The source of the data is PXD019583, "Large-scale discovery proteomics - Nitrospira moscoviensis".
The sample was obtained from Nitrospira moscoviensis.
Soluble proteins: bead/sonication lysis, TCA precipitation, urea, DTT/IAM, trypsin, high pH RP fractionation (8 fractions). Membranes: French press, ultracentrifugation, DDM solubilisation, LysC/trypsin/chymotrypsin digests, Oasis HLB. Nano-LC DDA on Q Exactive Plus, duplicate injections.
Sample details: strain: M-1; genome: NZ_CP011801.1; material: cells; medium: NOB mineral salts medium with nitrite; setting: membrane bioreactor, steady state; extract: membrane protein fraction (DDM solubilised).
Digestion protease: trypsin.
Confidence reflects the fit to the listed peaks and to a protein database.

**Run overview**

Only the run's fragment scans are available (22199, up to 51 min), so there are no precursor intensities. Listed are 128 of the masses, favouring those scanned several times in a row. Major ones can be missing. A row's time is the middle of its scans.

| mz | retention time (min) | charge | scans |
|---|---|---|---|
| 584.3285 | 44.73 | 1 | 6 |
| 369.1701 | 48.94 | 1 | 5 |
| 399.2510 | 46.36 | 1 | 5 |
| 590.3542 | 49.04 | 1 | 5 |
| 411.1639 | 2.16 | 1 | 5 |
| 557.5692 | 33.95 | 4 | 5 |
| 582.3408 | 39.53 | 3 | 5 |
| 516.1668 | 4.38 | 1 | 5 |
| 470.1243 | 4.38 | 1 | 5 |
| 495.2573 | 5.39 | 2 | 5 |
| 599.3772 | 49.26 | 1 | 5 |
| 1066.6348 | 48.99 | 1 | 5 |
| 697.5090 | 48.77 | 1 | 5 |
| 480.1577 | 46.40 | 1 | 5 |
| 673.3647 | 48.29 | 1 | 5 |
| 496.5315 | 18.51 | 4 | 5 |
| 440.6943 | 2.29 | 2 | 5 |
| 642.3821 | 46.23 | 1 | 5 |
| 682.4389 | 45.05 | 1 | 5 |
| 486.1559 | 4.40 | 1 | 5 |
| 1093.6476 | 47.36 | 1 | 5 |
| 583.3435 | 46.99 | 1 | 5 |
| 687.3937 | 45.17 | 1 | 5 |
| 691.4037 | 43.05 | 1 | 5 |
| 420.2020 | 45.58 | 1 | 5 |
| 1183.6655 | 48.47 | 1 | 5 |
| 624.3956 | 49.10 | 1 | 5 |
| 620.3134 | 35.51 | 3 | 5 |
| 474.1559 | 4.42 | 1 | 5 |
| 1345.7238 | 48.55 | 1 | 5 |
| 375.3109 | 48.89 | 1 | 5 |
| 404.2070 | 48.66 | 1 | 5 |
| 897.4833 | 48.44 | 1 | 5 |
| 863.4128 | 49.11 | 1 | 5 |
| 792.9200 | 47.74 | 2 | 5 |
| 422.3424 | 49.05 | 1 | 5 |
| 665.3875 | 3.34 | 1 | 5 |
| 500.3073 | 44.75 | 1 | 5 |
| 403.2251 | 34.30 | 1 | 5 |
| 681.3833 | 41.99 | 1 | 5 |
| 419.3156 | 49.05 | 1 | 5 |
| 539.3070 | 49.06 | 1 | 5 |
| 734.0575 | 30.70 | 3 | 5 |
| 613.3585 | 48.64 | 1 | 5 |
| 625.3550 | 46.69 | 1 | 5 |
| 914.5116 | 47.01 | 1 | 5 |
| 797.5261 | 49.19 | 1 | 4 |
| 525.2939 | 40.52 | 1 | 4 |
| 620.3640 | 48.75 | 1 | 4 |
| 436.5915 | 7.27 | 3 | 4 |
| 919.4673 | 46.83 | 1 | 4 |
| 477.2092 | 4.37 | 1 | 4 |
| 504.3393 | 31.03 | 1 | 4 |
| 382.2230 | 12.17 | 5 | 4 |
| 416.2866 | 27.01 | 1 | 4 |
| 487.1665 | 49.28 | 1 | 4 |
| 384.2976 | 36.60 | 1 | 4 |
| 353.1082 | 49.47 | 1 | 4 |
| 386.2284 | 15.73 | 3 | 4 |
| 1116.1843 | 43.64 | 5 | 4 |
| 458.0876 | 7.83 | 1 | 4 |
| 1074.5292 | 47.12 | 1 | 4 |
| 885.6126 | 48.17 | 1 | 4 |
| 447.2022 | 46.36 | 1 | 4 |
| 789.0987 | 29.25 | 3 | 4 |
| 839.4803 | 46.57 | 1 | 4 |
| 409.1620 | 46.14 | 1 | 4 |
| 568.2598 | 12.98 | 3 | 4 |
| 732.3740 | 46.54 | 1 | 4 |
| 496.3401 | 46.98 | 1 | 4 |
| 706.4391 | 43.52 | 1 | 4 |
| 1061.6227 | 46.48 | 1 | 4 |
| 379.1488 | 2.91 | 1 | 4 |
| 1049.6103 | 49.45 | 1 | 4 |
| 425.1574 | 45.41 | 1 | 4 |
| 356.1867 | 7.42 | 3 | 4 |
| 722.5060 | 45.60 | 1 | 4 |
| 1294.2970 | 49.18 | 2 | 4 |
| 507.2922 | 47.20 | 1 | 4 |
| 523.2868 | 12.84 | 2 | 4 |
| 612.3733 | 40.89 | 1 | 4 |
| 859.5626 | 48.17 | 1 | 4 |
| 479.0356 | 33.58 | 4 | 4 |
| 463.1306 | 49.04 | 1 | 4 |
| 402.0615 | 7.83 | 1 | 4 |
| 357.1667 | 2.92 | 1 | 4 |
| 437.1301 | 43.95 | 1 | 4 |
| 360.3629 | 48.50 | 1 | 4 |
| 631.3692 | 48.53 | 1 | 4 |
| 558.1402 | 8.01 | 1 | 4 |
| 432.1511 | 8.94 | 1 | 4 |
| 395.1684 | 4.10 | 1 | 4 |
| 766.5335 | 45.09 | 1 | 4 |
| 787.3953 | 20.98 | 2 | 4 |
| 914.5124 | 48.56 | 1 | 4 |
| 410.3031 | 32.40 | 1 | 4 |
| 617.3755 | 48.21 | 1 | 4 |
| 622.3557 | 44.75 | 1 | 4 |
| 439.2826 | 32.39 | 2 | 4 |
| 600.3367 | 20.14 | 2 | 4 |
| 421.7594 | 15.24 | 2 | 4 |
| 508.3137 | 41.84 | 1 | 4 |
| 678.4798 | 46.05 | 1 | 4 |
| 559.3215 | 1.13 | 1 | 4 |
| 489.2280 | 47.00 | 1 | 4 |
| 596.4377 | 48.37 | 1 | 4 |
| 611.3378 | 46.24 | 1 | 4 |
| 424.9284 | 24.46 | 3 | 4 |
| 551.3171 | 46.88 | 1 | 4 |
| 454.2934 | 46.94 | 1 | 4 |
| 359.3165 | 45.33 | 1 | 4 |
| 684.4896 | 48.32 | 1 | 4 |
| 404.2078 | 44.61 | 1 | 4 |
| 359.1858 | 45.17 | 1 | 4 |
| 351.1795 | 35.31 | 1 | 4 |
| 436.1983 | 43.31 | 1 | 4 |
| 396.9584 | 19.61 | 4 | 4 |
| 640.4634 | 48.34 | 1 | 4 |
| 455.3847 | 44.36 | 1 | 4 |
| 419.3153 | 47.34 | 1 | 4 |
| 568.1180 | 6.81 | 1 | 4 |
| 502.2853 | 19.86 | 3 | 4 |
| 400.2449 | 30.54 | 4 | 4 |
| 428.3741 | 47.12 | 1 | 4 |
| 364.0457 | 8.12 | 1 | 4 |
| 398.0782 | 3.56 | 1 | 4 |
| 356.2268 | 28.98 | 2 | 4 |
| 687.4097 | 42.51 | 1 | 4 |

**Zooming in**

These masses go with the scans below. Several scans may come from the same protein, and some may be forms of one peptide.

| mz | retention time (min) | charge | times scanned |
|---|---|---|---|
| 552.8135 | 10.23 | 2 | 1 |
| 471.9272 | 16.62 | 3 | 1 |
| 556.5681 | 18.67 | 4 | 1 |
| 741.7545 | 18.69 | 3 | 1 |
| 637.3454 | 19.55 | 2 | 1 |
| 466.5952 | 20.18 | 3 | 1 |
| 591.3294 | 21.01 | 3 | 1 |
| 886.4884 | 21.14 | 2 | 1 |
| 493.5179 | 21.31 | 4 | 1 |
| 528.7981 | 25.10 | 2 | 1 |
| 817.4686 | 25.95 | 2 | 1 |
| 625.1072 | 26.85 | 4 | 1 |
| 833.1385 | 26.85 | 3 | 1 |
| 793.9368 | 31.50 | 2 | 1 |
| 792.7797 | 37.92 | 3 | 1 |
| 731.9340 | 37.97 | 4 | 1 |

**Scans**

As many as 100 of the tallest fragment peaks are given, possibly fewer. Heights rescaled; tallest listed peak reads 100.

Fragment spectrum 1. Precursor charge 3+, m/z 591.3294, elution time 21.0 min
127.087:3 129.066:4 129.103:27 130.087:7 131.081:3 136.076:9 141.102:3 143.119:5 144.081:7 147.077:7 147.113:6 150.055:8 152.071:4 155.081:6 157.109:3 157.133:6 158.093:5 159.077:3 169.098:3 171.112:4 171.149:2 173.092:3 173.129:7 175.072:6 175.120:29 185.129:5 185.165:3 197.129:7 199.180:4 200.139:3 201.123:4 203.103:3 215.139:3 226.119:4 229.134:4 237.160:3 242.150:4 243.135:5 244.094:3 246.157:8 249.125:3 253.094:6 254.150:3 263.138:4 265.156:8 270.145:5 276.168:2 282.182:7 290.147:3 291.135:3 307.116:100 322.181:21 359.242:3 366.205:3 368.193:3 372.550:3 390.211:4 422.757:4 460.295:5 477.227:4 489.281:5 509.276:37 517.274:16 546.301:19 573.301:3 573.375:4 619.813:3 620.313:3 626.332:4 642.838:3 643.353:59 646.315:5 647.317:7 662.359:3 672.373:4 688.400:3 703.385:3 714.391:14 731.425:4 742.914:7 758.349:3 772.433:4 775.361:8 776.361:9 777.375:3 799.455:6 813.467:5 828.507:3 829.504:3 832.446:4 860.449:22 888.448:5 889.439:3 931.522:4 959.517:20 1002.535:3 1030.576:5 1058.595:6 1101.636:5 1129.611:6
Peptide call: SSLSSRIEVVAPGVNTR
Confidence in the match: 99%
Protein: ATP synthase subunit alpha (atpA, A0A0K2G725)
Marked peaks:
175.12: y1 +R
276.17: y2 +T
390.21: y3 +N
489.28: y4 +V
546.30: y5 +G
643.35: y6 +P
322.18: y6²⁺
714.39: y7 +A
813.47: y8 +V
742.91: y14²⁺
799.46: y15²⁺ +L
175.07: b2 +SS
366.21: b7²⁺
860.45: b8 +E
959.52: b9 +V
1058.60: b10 +V
157.11: y1-H2O
158.09: y1-NH3
626.33: y6-NH3
270.15: b3-H2O
147.08: a2
931.52: a9
226.12: internal APG
254.15: internal PGV
368.19: internal PGVN

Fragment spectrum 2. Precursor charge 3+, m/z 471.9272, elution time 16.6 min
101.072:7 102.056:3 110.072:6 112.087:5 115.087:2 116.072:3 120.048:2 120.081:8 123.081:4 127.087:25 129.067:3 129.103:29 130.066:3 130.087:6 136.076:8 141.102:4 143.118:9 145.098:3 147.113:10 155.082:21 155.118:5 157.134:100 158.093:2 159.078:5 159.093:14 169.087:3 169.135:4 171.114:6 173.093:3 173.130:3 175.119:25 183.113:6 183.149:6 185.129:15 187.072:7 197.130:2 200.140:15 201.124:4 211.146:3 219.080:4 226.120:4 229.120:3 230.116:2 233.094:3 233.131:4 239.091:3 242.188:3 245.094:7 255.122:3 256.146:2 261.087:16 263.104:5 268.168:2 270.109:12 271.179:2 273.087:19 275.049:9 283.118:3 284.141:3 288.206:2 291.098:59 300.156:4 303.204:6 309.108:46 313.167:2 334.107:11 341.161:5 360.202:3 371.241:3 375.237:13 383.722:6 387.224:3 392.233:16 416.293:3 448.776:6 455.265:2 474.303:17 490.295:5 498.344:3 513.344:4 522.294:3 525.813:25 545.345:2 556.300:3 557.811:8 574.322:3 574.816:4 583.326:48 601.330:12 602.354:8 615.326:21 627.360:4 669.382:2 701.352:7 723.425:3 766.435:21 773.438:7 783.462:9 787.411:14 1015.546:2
Peptide call: AIDAM(ox)IPIGRGQR
Confidence in the match: 99%
Protein: ATP synthase subunit alpha (atpA, A0A0K2G725)
Marked peaks:
175.12: y1 +R
360.20: y3 +GQ
783.46: y7
392.23: y7²⁺
448.78: y8²⁺ +I
522.29: y9²⁺ +M(ox)
557.81: y10²⁺ +A
615.33: y11²⁺ +D
185.13: b2 +AI
300.16: b3 +D
556.30: b11²⁺
158.09: y1-NH3
669.38: y6-NH3
766.44: y7-NH3
383.72: y7-NH3²⁺
490.30: y9-CH4SO²⁺
525.81: y10-CH4SO²⁺
583.33: y11-CH4SO²⁺
157.13: a2
268.17: internal PIG
334.11: internal DAM(ox)
101.07: imm Q
112.09: imm R-NH3

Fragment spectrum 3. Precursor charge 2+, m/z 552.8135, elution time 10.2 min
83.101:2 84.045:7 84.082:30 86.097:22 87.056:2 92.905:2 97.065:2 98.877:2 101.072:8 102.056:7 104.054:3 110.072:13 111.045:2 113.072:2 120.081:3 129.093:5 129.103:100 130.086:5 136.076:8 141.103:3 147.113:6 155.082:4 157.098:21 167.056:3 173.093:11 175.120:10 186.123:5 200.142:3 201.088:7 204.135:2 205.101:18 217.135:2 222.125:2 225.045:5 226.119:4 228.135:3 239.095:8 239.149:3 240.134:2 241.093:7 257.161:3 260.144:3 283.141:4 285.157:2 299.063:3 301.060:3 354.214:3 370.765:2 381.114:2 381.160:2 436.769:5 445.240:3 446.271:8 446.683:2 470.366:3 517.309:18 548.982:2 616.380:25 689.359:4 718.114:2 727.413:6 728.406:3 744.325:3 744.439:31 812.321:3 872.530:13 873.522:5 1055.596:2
Peptide call: TMKQVAGTLR
Confidence in the match: 99%
Protein: ATP synthase subunit alpha (atpA, A0A0K2G725)
Marked peaks:
175.12: y1 +R
446.27: y4 +GTL
517.31: y5 +A
616.38: y6 +V
744.44: y7 +Q
872.53: y8 +K
436.77: y8²⁺
727.41: y7-NH3
205.10: a2
228.14: internal VAG
84.05: imm Q-NH3
84.08: imm K-NH3
86.10: imm L/I
101.07: imm Q
104.05: imm M

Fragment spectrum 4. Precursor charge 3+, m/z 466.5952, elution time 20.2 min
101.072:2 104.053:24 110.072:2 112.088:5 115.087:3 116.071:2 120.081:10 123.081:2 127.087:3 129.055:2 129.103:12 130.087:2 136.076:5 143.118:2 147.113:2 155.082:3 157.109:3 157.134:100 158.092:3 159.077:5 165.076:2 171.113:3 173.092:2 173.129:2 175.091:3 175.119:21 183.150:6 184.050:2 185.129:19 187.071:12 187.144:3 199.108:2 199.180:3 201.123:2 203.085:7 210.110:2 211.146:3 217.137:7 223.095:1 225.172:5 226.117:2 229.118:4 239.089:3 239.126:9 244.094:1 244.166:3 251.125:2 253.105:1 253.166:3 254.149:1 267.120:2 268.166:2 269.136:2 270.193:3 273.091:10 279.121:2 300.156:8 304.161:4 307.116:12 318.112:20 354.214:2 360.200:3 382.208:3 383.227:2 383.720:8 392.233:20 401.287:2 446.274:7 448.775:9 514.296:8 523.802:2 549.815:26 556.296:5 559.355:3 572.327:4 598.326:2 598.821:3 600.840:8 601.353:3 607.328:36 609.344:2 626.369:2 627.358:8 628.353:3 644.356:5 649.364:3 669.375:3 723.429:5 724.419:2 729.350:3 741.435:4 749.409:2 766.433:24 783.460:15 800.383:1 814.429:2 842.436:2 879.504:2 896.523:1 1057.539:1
Relative to scan 2, the neutral mass is about 16.00 Da lighter. Recurring here: scan 2's b2, b3, y1, y3, y7, y7²⁺ and y8²⁺. Shifted by that mass, divided by the ion's charge: scan 2's y9²⁺ to 514.30, y10²⁺ to 549.82, y11²⁺ to 607.33.
Peptide call: AIDAMIPIGRGQR
Confidence in the match: 99%
Protein: ATP synthase subunit alpha (atpA, A0A0K2G725)
Marked peaks:
175.12: y1 +R
360.20: y3 +GQ
783.46: y7
392.23: y7²⁺
448.78: y8²⁺ +I
514.30: y9²⁺ +M
549.82: y10²⁺ +A
607.33: y11²⁺ +D
185.13: b2 +AI
300.16: b3 +D
157.11: y1-H2O
158.09: y1-NH3
556.30: y5-NH3
669.38: y6-NH3
766.43: y7-NH3
383.72: y7-NH3²⁺
598.33: y11-H2O²⁺
598.82: y11-NH3²⁺
157.13: a2
143.12: internal IG-CO
159.08: internal DA-CO
171.11: internal IG
175.09: internal AM-CO
183.15: internal IP-CO
187.07: internal DA
201.12: internal ID-CO
203.09: internal AM
211.15: internal IP
229.12: internal ID
268.17: internal PIG
318.11: internal DAM
609.34: internal PIGRGQ
101.07: imm Q
104.05: imm M
112.09: imm R-NH3

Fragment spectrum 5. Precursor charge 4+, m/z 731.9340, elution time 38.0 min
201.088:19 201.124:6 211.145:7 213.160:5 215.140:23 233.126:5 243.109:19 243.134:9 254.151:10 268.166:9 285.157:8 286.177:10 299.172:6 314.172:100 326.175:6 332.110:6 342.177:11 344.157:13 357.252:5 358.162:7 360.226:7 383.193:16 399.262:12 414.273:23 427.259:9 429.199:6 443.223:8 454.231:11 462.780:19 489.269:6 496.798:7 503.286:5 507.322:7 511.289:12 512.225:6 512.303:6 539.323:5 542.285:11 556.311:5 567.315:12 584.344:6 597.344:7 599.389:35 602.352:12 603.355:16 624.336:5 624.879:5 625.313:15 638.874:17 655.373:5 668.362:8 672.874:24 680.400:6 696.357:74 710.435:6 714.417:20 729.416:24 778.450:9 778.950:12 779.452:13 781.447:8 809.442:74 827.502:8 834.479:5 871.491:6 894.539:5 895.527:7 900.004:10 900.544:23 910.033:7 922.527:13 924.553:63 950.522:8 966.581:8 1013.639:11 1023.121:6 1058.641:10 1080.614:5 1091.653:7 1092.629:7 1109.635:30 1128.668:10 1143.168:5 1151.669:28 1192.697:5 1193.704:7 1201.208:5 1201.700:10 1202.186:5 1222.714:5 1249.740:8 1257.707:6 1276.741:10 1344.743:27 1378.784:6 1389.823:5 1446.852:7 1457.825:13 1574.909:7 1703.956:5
Peptide call: IAEIPVGEALIGRVVNAIGQPIDGKGPIK
Confidence in the match: 99%
Protein: ATP synthase subunit alpha (atpA, A0A0K2G725)
Marked peaks:
357.25: y3 +PIK
414.27: y4 +G
599.39: y6 +GK
714.42: y7 +D
827.50: y8 +I
924.55: y9 +P
462.78: y9²⁺
1109.64: y11 +GQ
1222.71: y12 +I
910.03: y18²⁺
966.58: y19²⁺ +I
1023.12: y20²⁺ +L
1058.64: y21²⁺ +A
1151.67: y23²⁺ +GE
1201.21: y24²⁺ +V
1249.74: y25²⁺ +P
314.17: b3 +IAE
427.26: b4 +I
680.40: b7 +PVG
809.44: b8 +E
603.36: y12-NH3²⁺
1276.74: y13-NH3
638.87: y13-NH3²⁺
1143.17: y23-NH3²⁺
1192.70: y24-NH3²⁺
286.18: a3
399.26: a4
781.45: a8
201.09: internal AE
211.15: internal IP
215.14: internal EI-CO
243.13: internal EI
254.15: internal PVG
268.17: internal GPI
285.16: internal VNA
299.17: internal NAI
326.18: internal PID
383.19: internal PVGE
454.23: internal QPID
511.29: internal PIDGK
567.32: internal PVGEAL
1201.70: y24²⁺+i

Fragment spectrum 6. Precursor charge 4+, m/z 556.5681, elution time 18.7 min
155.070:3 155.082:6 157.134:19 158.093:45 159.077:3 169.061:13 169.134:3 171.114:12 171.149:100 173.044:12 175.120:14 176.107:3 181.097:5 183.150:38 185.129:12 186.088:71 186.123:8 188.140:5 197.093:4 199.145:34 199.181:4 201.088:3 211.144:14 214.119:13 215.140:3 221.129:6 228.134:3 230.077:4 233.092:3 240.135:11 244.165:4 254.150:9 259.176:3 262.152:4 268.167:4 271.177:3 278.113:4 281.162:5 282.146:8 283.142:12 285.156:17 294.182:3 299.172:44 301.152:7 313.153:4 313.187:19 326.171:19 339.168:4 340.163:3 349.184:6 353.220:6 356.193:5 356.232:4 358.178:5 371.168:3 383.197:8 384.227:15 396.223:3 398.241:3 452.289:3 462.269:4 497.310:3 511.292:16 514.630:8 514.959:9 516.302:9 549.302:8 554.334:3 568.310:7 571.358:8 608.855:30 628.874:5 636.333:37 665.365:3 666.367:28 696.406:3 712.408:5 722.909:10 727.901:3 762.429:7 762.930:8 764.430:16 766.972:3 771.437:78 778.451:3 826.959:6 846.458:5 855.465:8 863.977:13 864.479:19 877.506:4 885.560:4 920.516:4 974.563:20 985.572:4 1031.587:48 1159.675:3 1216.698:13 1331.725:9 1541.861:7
Peptide call: VVNAIGQPIDGKGPIKSSLSSR
Confidence in the match: 99%
Protein: ATP synthase subunit alpha (atpA, A0A0K2G725)
Marked peaks:
175.12: y1 +R
262.15: y2 +S
349.18: y3 +S
462.27: y4 +L
549.30: y5 +S
636.33: y6 +S
764.43: y7 +K
877.51: y8 +I
974.56: y9 +P
1031.59: y10 +G
516.30: y10²⁺
1159.68: y11 +K
1216.70: y12 +G
608.86: y12²⁺
1331.73: y13 +D
666.37: y13²⁺
722.91: y14²⁺ +I
1541.86: y15 +P
771.44: y15²⁺
514.63: y15³⁺
863.98: y17²⁺ +GQ
920.52: y18²⁺ +I
199.15: b2 +VV
313.19: b3 +N
384.23: b4 +A
497.31: b5 +I
554.33: b6 +G
158.09: y1-NH3
762.93: y15-NH3²⁺
826.96: y16-NH3²⁺
855.47: y17-NH3²⁺
665.37: b7-NH3
171.15: a2
356.23: a4
155.08: internal GP
157.13: internal AI-CO
171.11: internal IG
183.15: internal PI-CO
185.13: internal AI
186.09: internal NA
186.12: internal GK
211.14: internal PI
214.12: internal VN
268.17: internal GPI
283.14: internal GQP
285.16: internal VNA
299.17: internal NAI
301.15: internal DGK
326.17: internal PID
356.19: internal NAIG
396.22: internal IGQP
398.24: internal VNAI
511.29: internal PIDGK
568.31: internal PIDGKG
514.96: y15³⁺+i
864.48: y17²⁺+i

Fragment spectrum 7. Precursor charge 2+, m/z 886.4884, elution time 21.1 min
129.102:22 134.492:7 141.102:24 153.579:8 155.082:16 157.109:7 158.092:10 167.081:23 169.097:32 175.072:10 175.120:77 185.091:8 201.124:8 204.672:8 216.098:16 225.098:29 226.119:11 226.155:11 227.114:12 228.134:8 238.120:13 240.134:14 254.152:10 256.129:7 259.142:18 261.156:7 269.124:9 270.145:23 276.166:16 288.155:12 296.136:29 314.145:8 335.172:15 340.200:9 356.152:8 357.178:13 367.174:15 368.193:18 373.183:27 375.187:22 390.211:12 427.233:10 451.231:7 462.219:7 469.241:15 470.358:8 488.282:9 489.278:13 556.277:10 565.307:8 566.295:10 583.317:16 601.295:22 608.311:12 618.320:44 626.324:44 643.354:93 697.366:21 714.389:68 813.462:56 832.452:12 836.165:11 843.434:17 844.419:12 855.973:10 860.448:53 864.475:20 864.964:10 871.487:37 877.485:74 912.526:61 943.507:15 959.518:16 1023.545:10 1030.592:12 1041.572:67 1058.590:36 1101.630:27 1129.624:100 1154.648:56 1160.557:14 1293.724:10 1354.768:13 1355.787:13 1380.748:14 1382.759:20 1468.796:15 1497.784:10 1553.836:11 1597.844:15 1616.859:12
The same neutral mass as scan 1, in a different charge state and at about the same time. The peaks in common include scan 1's b10, y1, y2, y3, y4, y6, y7 and y8.
Peptide call: SSLSSRIEVVAPGVNTR
Confidence in the match: 99%
Protein: ATP synthase subunit alpha (atpA, A0A0K2G725)
Marked peaks:
175.12: y1 +R
276.17: y2 +T
390.21: y3 +N
489.28: y4 +V
643.35: y6 +PG
714.39: y7 +A
813.46: y8 +V
912.53: y9 +V
1041.57: y10 +E
1154.65: y11 +I
175.07: b2 +SS
288.16: b3 +L
375.19: b4 +S
462.22: b5 +S
618.32: b6 +R
860.45: b8 +IE
959.52: b9 +V
1058.59: b10 +V
1129.62: b11 +A
565.31: b11²⁺
1382.76: b14 +PGV
1597.84: b16 +NT
157.11: y1-H2O
158.09: y1-NH3
259.14: y2-NH3
373.18: y3-NH3
626.32: y6-NH3
697.37: y7-NH3
1023.55: y10-H2O
1293.72: y12-NH3
1380.75: y13-NH3
270.15: b3-H2O
357.18: b4-H2O
601.30: b6-NH3
843.43: b8-NH3
832.45: a8
1030.59: a10
1101.63: a11
1354.77: a14
877.49: precursor-H2O²⁺
141.10: internal AP-CO
155.08: internal PG
169.10: internal AP
201.12: internal SL
216.10: internal NT
226.12: internal APG
254.15: internal PGV
368.19: internal PGVN
469.24: internal PGVNT

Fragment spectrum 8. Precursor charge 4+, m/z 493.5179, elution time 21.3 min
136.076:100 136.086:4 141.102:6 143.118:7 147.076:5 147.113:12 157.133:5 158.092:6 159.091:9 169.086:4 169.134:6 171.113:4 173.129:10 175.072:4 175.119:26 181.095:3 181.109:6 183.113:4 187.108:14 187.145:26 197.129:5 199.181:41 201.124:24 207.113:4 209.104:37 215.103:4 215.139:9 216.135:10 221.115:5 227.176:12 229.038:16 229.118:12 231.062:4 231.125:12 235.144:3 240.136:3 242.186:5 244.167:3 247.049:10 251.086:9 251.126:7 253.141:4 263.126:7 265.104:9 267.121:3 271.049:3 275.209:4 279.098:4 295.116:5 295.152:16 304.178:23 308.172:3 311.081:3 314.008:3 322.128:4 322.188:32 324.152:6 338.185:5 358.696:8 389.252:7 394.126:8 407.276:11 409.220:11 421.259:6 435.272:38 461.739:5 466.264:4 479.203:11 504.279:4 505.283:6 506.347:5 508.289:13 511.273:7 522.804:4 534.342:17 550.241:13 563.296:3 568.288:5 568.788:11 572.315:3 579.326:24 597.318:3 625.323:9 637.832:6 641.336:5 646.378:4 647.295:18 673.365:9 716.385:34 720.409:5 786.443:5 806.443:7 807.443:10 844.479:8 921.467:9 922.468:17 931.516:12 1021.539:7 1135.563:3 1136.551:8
Peptide call: HALIVYDDLSKHAVAYR
Confidence in the match: 99%
Protein: ATP synthase subunit alpha (atpA, A0A0K2G725)
Marked peaks:
175.12: y1 +R
338.19: y2 +Y
409.22: y3 +A
508.29: y4 +V
579.33: y5 +A
716.39: y6 +H
358.70: y6²⁺
844.48: y7 +K
931.52: y8 +S
466.26: y8²⁺
522.80: y9²⁺ +L
637.83: y11²⁺ +DD
209.10: b2 +HA
322.19: b3 +L
435.27: b4 +I
534.34: b5 +V
158.09: y1-NH3
304.18: b3-H2O
181.11: a2
407.28: a4
506.35: a5
308.17: internal HAV
394.13: internal YDD
136.08: imm Y
Probably mixed in: ILIDVDSSKDTLR/3 at m/z 492.28, with b2 227.18, y3 389.25, y4 504.28, y7 806.44, y8 921.47, y10 1135.56

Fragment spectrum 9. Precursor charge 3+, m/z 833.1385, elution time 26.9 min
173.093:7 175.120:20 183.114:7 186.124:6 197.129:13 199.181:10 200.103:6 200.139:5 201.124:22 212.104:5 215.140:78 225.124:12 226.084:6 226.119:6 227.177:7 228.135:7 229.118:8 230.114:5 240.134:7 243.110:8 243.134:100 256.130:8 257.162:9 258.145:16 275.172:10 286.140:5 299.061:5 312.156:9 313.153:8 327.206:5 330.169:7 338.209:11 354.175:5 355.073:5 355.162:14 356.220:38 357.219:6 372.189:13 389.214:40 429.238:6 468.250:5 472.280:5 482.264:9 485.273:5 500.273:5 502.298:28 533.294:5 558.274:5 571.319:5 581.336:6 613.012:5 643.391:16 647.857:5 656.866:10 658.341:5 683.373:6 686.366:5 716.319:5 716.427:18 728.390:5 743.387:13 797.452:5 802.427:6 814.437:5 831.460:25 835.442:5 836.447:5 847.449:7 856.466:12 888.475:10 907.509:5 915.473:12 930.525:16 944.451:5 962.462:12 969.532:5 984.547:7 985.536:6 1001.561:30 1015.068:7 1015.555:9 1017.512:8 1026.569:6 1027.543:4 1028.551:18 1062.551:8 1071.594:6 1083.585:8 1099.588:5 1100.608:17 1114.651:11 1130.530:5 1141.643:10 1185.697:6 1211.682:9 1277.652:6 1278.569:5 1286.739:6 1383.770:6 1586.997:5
Peptide call: ELIIGDRQTGKTAIAVDTIINQK
Confidence in the match: 99%
Protein: ATP synthase subunit alpha (atpA, A0A0K2G725)
Marked peaks:
275.17: y2 +QK
389.21: y3 +N
502.30: y4 +I
716.43: y6 +TI
831.46: y7 +D
930.53: y8 +V
1001.56: y9 +A
1114.65: y10 +I
1185.70: y11 +A
1286.74: y12 +T
1015.07: y19²⁺
1071.59: y20²⁺ +I
243.13: b2 +EL
356.22: b3 +I
797.45: b7
1026.57: b9 +QT
1083.59: b10 +G
1211.68: b11 +K
656.87: b12²⁺ +T
1383.77: b13 +A
257.16: y2-H2O
258.15: y2-NH3
372.19: y3-NH3
485.27: y4-NH3
814.44: y7-NH3
984.55: y9-NH3
225.12: b2-H2O
338.21: b3-H2O
907.51: b8-H2O
533.29: b10-H2O²⁺
647.86: b12-H2O²⁺
683.37: b13-H2O²⁺
215.14: a2
173.09: internal TA
186.12: internal GK
199.18: internal LI-CO
200.14: internal IN-CO
212.10: internal QT-H2O
227.18: internal LI
228.14: internal IN
230.11: internal QT
243.11: internal NQ
286.14: internal IGD
312.16: internal DTI-H2O
330.17: internal DTI
429.24: internal VDTI

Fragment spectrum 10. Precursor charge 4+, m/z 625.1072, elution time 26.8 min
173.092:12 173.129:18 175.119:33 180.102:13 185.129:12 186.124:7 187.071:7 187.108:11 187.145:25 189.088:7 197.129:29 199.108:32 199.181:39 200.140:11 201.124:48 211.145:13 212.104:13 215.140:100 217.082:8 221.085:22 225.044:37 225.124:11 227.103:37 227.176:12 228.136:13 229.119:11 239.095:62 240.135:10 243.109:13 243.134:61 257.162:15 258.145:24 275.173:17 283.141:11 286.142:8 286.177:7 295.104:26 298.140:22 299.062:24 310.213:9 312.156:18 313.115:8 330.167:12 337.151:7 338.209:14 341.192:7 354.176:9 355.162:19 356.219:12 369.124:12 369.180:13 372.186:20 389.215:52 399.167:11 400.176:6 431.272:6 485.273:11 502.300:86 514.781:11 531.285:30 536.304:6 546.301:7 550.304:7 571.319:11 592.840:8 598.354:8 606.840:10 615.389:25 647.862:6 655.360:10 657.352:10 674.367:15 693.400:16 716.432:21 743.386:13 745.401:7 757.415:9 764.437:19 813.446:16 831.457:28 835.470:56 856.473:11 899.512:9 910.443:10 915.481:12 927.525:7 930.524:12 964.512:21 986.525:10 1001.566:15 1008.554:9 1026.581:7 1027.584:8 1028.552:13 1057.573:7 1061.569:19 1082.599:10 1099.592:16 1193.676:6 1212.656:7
Same neutral mass as scan 9, in a different charge state and at about the same time. Recurring here: scan 9's b3, y2, y3, y4, y6, y7, y8 and y9.
Peptide call: ELIIGDRQTGKTAIAVDTIINQK
Confidence in the match: 90%
Protein: ATP synthase subunit alpha (atpA, A0A0K2G725)
Marked peaks:
275.17: y2 +QK
389.22: y3 +N
502.30: y4 +I
615.39: y5 +I
716.43: y6 +T
831.46: y7 +D
930.52: y8 +V
1001.57: y9 +A
536.30: y20⁴⁺
243.13: b2 +EL
356.22: b3 +I
257.16: y2-H2O
258.15: y2-NH3
372.19: y3-NH3
485.27: y4-NH3
598.35: y5-NH3
813.45: y7-H2O
225.12: b2-H2O
338.21: b3-H2O
1008.55: b9-H2O
1193.68: b11-H2O
647.86: b12-H2O²⁺
215.14: a2
286.14: internal IGD
286.18: internal TAI
312.16: internal DTI-H2O
330.17: internal DTI

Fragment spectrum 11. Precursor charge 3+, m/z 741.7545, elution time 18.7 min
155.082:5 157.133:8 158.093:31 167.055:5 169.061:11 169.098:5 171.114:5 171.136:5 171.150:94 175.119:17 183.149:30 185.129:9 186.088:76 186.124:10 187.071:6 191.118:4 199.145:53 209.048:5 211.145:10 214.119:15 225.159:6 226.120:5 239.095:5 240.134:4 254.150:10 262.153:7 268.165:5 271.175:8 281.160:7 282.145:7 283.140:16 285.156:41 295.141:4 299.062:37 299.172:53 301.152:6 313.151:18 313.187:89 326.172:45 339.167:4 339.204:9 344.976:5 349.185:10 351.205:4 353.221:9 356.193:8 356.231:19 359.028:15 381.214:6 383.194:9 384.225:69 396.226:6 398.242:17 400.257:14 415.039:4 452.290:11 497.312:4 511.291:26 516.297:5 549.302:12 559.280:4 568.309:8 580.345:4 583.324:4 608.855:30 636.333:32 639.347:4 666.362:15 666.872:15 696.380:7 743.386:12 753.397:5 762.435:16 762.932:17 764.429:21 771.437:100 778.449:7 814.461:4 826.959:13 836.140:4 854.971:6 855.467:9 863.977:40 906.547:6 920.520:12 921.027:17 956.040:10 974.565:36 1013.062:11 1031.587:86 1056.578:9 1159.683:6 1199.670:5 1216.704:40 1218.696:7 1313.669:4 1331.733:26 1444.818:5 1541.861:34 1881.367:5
Same neutral mass as scan 6, in a different charge state and at about the same time. The peaks in common include scan 6's y11, y12, y12²⁺, y13, y15, y15²⁺, y17²⁺ and y18²⁺.
Peptide call: VVNAIGQPIDGKGPIKSSLSSR
Confidence in the match: 99%
Protein: ATP synthase subunit alpha (atpA, A0A0K2G725)
Marked peaks:
175.12: y1 +R
262.15: y2 +S
349.19: y3 +S
549.30: y5 +SL
636.33: y6 +S
764.43: y7 +K
974.57: y9 +PI
1031.59: y10 +G
516.30: y10²⁺
1159.68: y11 +K
580.35: y11²⁺
1216.70: y12 +G
608.86: y12²⁺
1331.73: y13 +D
1444.82: y14 +I
1541.86: y15 +P
771.44: y15²⁺
863.98: y17²⁺ +GQ
920.52: y18²⁺ +I
956.04: y19²⁺ +A
1013.06: y20²⁺ +N
199.15: b2 +VV
313.19: b3 +N
384.23: b4 +A
497.31: b5 +I
158.09: y1-NH3
1199.67: y12-NH3
762.44: y15-H2O²⁺
762.93: y15-NH3²⁺
826.96: y16-NH3²⁺
854.97: y17-H2O²⁺
855.47: y17-NH3²⁺
171.15: a2
356.23: a4
155.08: internal GP
157.13: internal AI-CO
171.11: internal IG
183.15: internal PI-CO
185.13: internal AI
186.09: internal NA
186.12: internal GK
211.15: internal PI
214.12: internal VN
226.12: internal QP
268.17: internal GPI
283.14: internal GQP
285.16: internal VNA
299.17: internal NAI
301.15: internal DGK
326.17: internal PID
339.20: internal QPI
356.19: internal NAIG
383.19: internal PIDG
396.23: internal IGQP
398.24: internal VNAI
511.29: internal PIDGK
568.31: internal PIDGKG
921.03: y18²⁺+i

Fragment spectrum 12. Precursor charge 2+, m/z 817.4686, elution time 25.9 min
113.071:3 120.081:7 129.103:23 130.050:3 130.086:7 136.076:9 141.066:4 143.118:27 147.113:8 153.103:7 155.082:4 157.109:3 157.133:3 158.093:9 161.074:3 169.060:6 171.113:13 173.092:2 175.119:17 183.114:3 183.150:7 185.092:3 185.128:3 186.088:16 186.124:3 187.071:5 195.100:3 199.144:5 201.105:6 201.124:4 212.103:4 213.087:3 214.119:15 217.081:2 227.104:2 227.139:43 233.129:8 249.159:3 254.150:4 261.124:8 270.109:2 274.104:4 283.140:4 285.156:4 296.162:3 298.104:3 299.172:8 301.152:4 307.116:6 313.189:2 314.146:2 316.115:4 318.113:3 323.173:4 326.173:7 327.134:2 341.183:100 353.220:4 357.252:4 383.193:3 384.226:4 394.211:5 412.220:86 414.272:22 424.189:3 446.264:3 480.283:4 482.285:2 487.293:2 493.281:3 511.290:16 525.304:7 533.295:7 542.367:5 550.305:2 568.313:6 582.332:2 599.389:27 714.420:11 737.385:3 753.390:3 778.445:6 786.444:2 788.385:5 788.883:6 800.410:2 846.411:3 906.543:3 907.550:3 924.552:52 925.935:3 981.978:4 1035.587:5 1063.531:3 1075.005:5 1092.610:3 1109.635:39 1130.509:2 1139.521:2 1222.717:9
Against scan 5, this peptide measures about 1290.78 Da lighter. Shared peaks include scan 5's y3, y4, y6, y7, y9, y11 and y12.
Peptide call: (fo)-VVNAIGQPIDGKGPIK
Confidence in the match: 90%
Protein: ATP synthase subunit alpha (atpA, A0A0K2G725)
Marked peaks:
147.11: y1 +K
357.25: y3 +PI
414.27: y4 +G
542.37: y5 +K
599.39: y6 +G
714.42: y7 +D
924.55: y9 +PI
1109.64: y11 +GQ
1222.72: y12 +I
227.14: b2 +(fo)-VV
341.18: b3 +N
412.22: b4 +A
525.30: b5 +I
582.33: b6 +G
129.10: y1-H2O
130.09: y1-NH3
906.54: y9-H2O
1035.59: y10-NH3
1092.61: y11-NH3
323.17: b3-H2O
394.21: b4-H2O
199.14: a2
313.19: a3
384.23: a4
143.12: internal IG-CO
155.08: internal GP
157.13: internal AI-CO
158.09: internal NA-CO
171.11: internal IG
185.13: internal AI
186.09: internal NA
186.12: internal GK
214.12: internal VN
283.14: internal GQP
285.16: internal VNA
299.17: internal NAI
301.15: internal DGK
326.17: internal PID
383.19: internal PIDG
511.29: internal PIDGK
568.31: internal PIDGKG
907.55: y9-H2O+i

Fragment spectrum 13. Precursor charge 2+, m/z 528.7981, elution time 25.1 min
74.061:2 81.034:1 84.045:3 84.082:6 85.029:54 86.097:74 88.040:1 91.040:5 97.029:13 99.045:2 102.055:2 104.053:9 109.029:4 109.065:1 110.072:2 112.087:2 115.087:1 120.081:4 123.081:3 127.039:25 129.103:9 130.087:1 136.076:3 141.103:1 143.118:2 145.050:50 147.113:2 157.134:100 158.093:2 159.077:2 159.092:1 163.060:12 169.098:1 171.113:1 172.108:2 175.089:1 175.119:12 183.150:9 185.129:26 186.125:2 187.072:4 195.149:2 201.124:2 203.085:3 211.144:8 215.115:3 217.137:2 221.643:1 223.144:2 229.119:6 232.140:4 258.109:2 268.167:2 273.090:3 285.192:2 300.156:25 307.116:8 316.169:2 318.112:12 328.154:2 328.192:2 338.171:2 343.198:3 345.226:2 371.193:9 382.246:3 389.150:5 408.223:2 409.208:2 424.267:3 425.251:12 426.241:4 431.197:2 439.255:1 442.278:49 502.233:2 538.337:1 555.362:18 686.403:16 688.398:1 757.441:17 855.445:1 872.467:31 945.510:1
Against scan 4, this peptide measures about 341.18 Da lighter. Recurring here: scan 4's b2, b3 and y1. Shifted by that mass: that scan's y7 to 442.28 (y4 here).
Peptide call: AIDAMIPIGR
Confidence in the match: 99%
Protein: ATP synthase subunit alpha (atpA, A0A0K2G725)
Marked peaks:
175.12: y1 +R
232.14: y2 +G
345.23: y3 +I
442.28: y4 +P
555.36: y5 +I
686.40: y6 +M
757.44: y7 +A
872.47: y8 +D
185.13: b2 +AI
300.16: b3 +D
371.19: b4 +A
502.23: b5 +M
158.09: y1-NH3
215.12: y2-NH3
424.27: y4-H2O
425.25: y4-NH3
538.34: y5-NH3
855.45: y8-NH3
157.13: a2
343.20: a4
143.12: internal IG-CO
159.08: internal DA-CO
171.11: internal IG
175.09: internal AM-CO
183.15: internal IP-CO
187.07: internal DA
201.12: internal ID-CO
203.09: internal AM
211.14: internal IP
229.12: internal ID
268.17: internal PIG
316.17: internal AMI
318.11: internal DAM
431.20: internal IDAM
86.10: imm L/I
88.04: imm D
104.05: imm M
112.09: imm R-NH3

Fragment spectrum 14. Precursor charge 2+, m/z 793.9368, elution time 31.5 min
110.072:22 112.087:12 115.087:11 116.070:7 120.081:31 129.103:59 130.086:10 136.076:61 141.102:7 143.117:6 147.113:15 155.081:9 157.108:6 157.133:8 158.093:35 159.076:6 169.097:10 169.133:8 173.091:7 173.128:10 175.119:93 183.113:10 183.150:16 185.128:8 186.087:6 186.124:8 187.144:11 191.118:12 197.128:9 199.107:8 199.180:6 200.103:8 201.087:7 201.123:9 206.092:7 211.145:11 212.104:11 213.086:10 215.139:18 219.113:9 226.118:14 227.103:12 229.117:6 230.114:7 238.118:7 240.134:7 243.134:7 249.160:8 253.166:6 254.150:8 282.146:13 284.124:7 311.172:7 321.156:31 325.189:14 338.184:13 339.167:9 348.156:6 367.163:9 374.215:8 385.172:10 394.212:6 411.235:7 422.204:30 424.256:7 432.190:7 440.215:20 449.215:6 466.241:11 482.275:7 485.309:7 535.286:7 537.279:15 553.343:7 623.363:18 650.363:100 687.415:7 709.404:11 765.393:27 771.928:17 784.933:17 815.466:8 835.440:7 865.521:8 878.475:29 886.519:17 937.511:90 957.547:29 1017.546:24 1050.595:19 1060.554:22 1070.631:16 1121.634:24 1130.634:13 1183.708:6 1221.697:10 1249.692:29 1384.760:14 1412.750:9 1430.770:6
Peptide call: (pyro)-QVAGTLRLDLAQYR
Confidence in the match: 99%
Protein: ATP synthase subunit alpha (atpA, A0A0K2G725)
Marked peaks:
175.12: y1 +R
338.18: y2 +Y
466.24: y3 +Q
537.28: y4 +A
650.36: y5 +L
765.39: y6 +D
878.48: y7 +L
282.15: b3 +(pyro)-QVA
339.17: b4 +G
440.22: b5 +T
709.40: b7 +LR
937.51: b9 +LD
1050.60: b10 +L
1121.63: b11 +A
1249.69: b12 +Q
1412.75: b13 +Y
157.11: y1-H2O
158.09: y1-NH3
449.22: y3-NH3
1017.55: y8-NH3
1130.63: y9-NH3
321.16: b4-H2O
422.20: b5-H2O
535.29: b6-H2O
183.11: a2
254.15: a3
311.17: a4
1221.70: a12
1384.76: a13
784.93: precursor-H2O²⁺
157.13: internal LA-CO
159.08: internal GT
185.13: internal LA
187.14: internal TL-CO
197.13: internal TL-H2O
200.10: internal AQ
201.12: internal LD-CO
212.10: internal AGT-H2O
215.14: internal TL
229.12: internal LD
230.11: internal AGT
112.09: imm R-NH3
136.08: imm Y

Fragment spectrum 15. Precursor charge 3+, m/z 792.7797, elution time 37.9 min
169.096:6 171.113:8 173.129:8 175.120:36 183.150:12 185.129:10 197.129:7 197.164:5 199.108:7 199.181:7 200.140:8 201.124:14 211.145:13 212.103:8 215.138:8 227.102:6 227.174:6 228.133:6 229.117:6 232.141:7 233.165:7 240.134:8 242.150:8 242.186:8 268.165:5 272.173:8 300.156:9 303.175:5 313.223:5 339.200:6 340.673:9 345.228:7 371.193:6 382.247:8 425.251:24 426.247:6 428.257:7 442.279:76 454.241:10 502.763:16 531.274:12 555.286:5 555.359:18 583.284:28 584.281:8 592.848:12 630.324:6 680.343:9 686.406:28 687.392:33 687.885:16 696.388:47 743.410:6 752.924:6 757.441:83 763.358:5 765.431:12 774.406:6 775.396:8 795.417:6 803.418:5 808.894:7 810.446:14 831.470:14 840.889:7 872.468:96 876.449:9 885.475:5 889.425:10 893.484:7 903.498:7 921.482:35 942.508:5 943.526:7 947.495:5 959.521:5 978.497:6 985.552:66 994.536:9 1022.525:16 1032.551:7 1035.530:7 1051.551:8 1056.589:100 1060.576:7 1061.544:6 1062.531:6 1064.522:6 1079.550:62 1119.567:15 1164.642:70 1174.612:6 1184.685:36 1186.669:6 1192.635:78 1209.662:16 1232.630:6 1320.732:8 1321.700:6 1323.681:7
Compared with scan 13, this peptide measures about 1319.74 Da heavier. Recurring here: scan 13's y1, y2, y3, y4, y5, y6, y7 and y8.
Peptide call: (pyro)-QSVREPLQTGIKAIDAMIPIGR
Confidence in the match: 99%
Protein: ATP synthase subunit alpha (atpA, A0A0K2G725)
Marked peaks:
175.12: y1 +R
232.14: y2 +G
345.23: y3 +I
442.28: y4 +P
555.36: y5 +I
686.41: y6 +M
757.44: y7 +A
872.47: y8 +D
985.55: y9 +I
1056.59: y10 +A
1184.69: y11 +K
592.85: y11²⁺
454.24: b4
583.28: b5 +E
680.34: b6 +P
340.67: b6²⁺
921.48: b8 +LQ
1022.53: b9 +T
1079.55: b10 +G
1192.64: b11 +I
1320.73: b12 +K
696.39: b13²⁺ +A
752.92: b14²⁺ +I
810.45: b15²⁺ +D
425.25: y4-NH3
502.76: b9-H2O²⁺
1061.54: b10-H2O
1062.53: b10-NH3
531.27: b10-H2O²⁺
426.25: a4
893.48: a8
994.54: a9
1051.55: a10
1164.64: a11
171.11: internal GI
183.15: internal PL-CO
185.13: internal AI
199.11: internal EP-CO
200.14: internal KA
201.12: internal ID-CO
211.15: internal PL
227.10: internal EP
229.12: internal ID
242.15: internal LQ
242.19: internal IK
268.17: internal PIG
300.16: internal AID
313.22: internal IKA
371.19: internal AIDA

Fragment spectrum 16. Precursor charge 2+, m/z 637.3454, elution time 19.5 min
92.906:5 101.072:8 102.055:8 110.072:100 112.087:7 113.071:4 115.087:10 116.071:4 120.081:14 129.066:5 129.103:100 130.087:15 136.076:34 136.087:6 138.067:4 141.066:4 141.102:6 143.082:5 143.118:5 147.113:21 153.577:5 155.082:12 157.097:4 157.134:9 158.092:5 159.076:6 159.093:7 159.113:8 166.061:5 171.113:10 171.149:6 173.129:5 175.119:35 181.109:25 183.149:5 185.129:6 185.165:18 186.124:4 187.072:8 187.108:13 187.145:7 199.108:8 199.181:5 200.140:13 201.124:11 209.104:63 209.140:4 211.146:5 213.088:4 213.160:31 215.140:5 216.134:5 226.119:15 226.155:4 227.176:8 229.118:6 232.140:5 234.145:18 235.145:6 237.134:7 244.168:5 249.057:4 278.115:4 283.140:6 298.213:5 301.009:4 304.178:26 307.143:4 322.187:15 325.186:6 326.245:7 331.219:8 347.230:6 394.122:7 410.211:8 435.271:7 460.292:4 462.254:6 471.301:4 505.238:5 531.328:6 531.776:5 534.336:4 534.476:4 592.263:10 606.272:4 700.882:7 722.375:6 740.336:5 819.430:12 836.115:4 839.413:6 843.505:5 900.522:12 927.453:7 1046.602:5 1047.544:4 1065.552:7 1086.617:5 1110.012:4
Compared with scan 8, this peptide measures about 697.37 Da lighter. Recurring here: that scan's b2, b3, b4 and b5. Moved by the same mass: that scan's y7 to 147.11 (y1 here), y8 to 234.15 (y2 here).
Peptide call: HALIVYDDLSK
Confidence in the match: 99%
Protein: ATP synthase subunit alpha (atpA, A0A0K2G725)
Marked peaks:
147.11: y1 +K
234.15: y2 +S
347.23: y3 +L
462.25: y4 +D
740.34: y6 +YD
839.41: y7 +V
209.10: b2 +HA
322.19: b3 +L
435.27: b4 +I
534.34: b5 +V
927.45: b8 +YDD
129.10: y1-H2O
130.09: y1-NH3
216.13: y2-H2O
304.18: b3-H2O
181.11: a2
298.21: internal ALI
326.25: internal LIV
394.12: internal YDD
110.07: imm H
136.08: imm Y

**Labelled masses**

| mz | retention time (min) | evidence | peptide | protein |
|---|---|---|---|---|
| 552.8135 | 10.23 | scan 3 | TMKQVAGTLR | atpA |
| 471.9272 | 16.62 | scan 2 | AIDAM(ox)IPIGRGQR | atpA |
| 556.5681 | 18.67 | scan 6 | VVNAIGQPIDGKGPIKSSLSSR | atpA |
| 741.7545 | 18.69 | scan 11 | VVNAIGQPIDGKGPIKSSLSSR | atpA |
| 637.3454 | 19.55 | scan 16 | HALIVYDDLSK | atpA |
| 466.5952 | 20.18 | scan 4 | AIDAMIPIGRGQR | atpA |
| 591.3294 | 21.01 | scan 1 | SSLSSRIEVVAPGVNTR | atpA |
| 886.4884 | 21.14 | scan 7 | SSLSSRIEVVAPGVNTR | atpA |
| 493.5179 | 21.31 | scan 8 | HALIVYDDLSKHAVAYR | atpA |
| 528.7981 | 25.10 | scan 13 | AIDAMIPIGR | atpA |
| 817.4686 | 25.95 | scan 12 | (fo)-VVNAIGQPIDGKGPIK | atpA |
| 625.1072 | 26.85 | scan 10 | ELIIGDRQTGKTAIAVDTIINQK | atpA |
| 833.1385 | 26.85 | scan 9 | ELIIGDRQTGKTAIAVDTIINQK | atpA |
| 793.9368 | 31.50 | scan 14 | (pyro)-QVAGTLRLDLAQYR | atpA |
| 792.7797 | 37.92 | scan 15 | (pyro)-QSVREPLQTGIKAIDAMIPIGR | atpA |
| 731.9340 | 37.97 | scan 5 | IAEIPVGEALIGRVVNAIGQPIDGKGPIK | atpA |

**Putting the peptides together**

- Scans 1, 2, 3, 4, 5, 6, 7, 8, 9, 10, 11, 12, 13, 14, 15 and 16: 12 peptides of ATP synthase subunit alpha (atpA, A0A0K2G725). These scans cover residues 94-187, 255-271 and 374-390 of its 505 residues.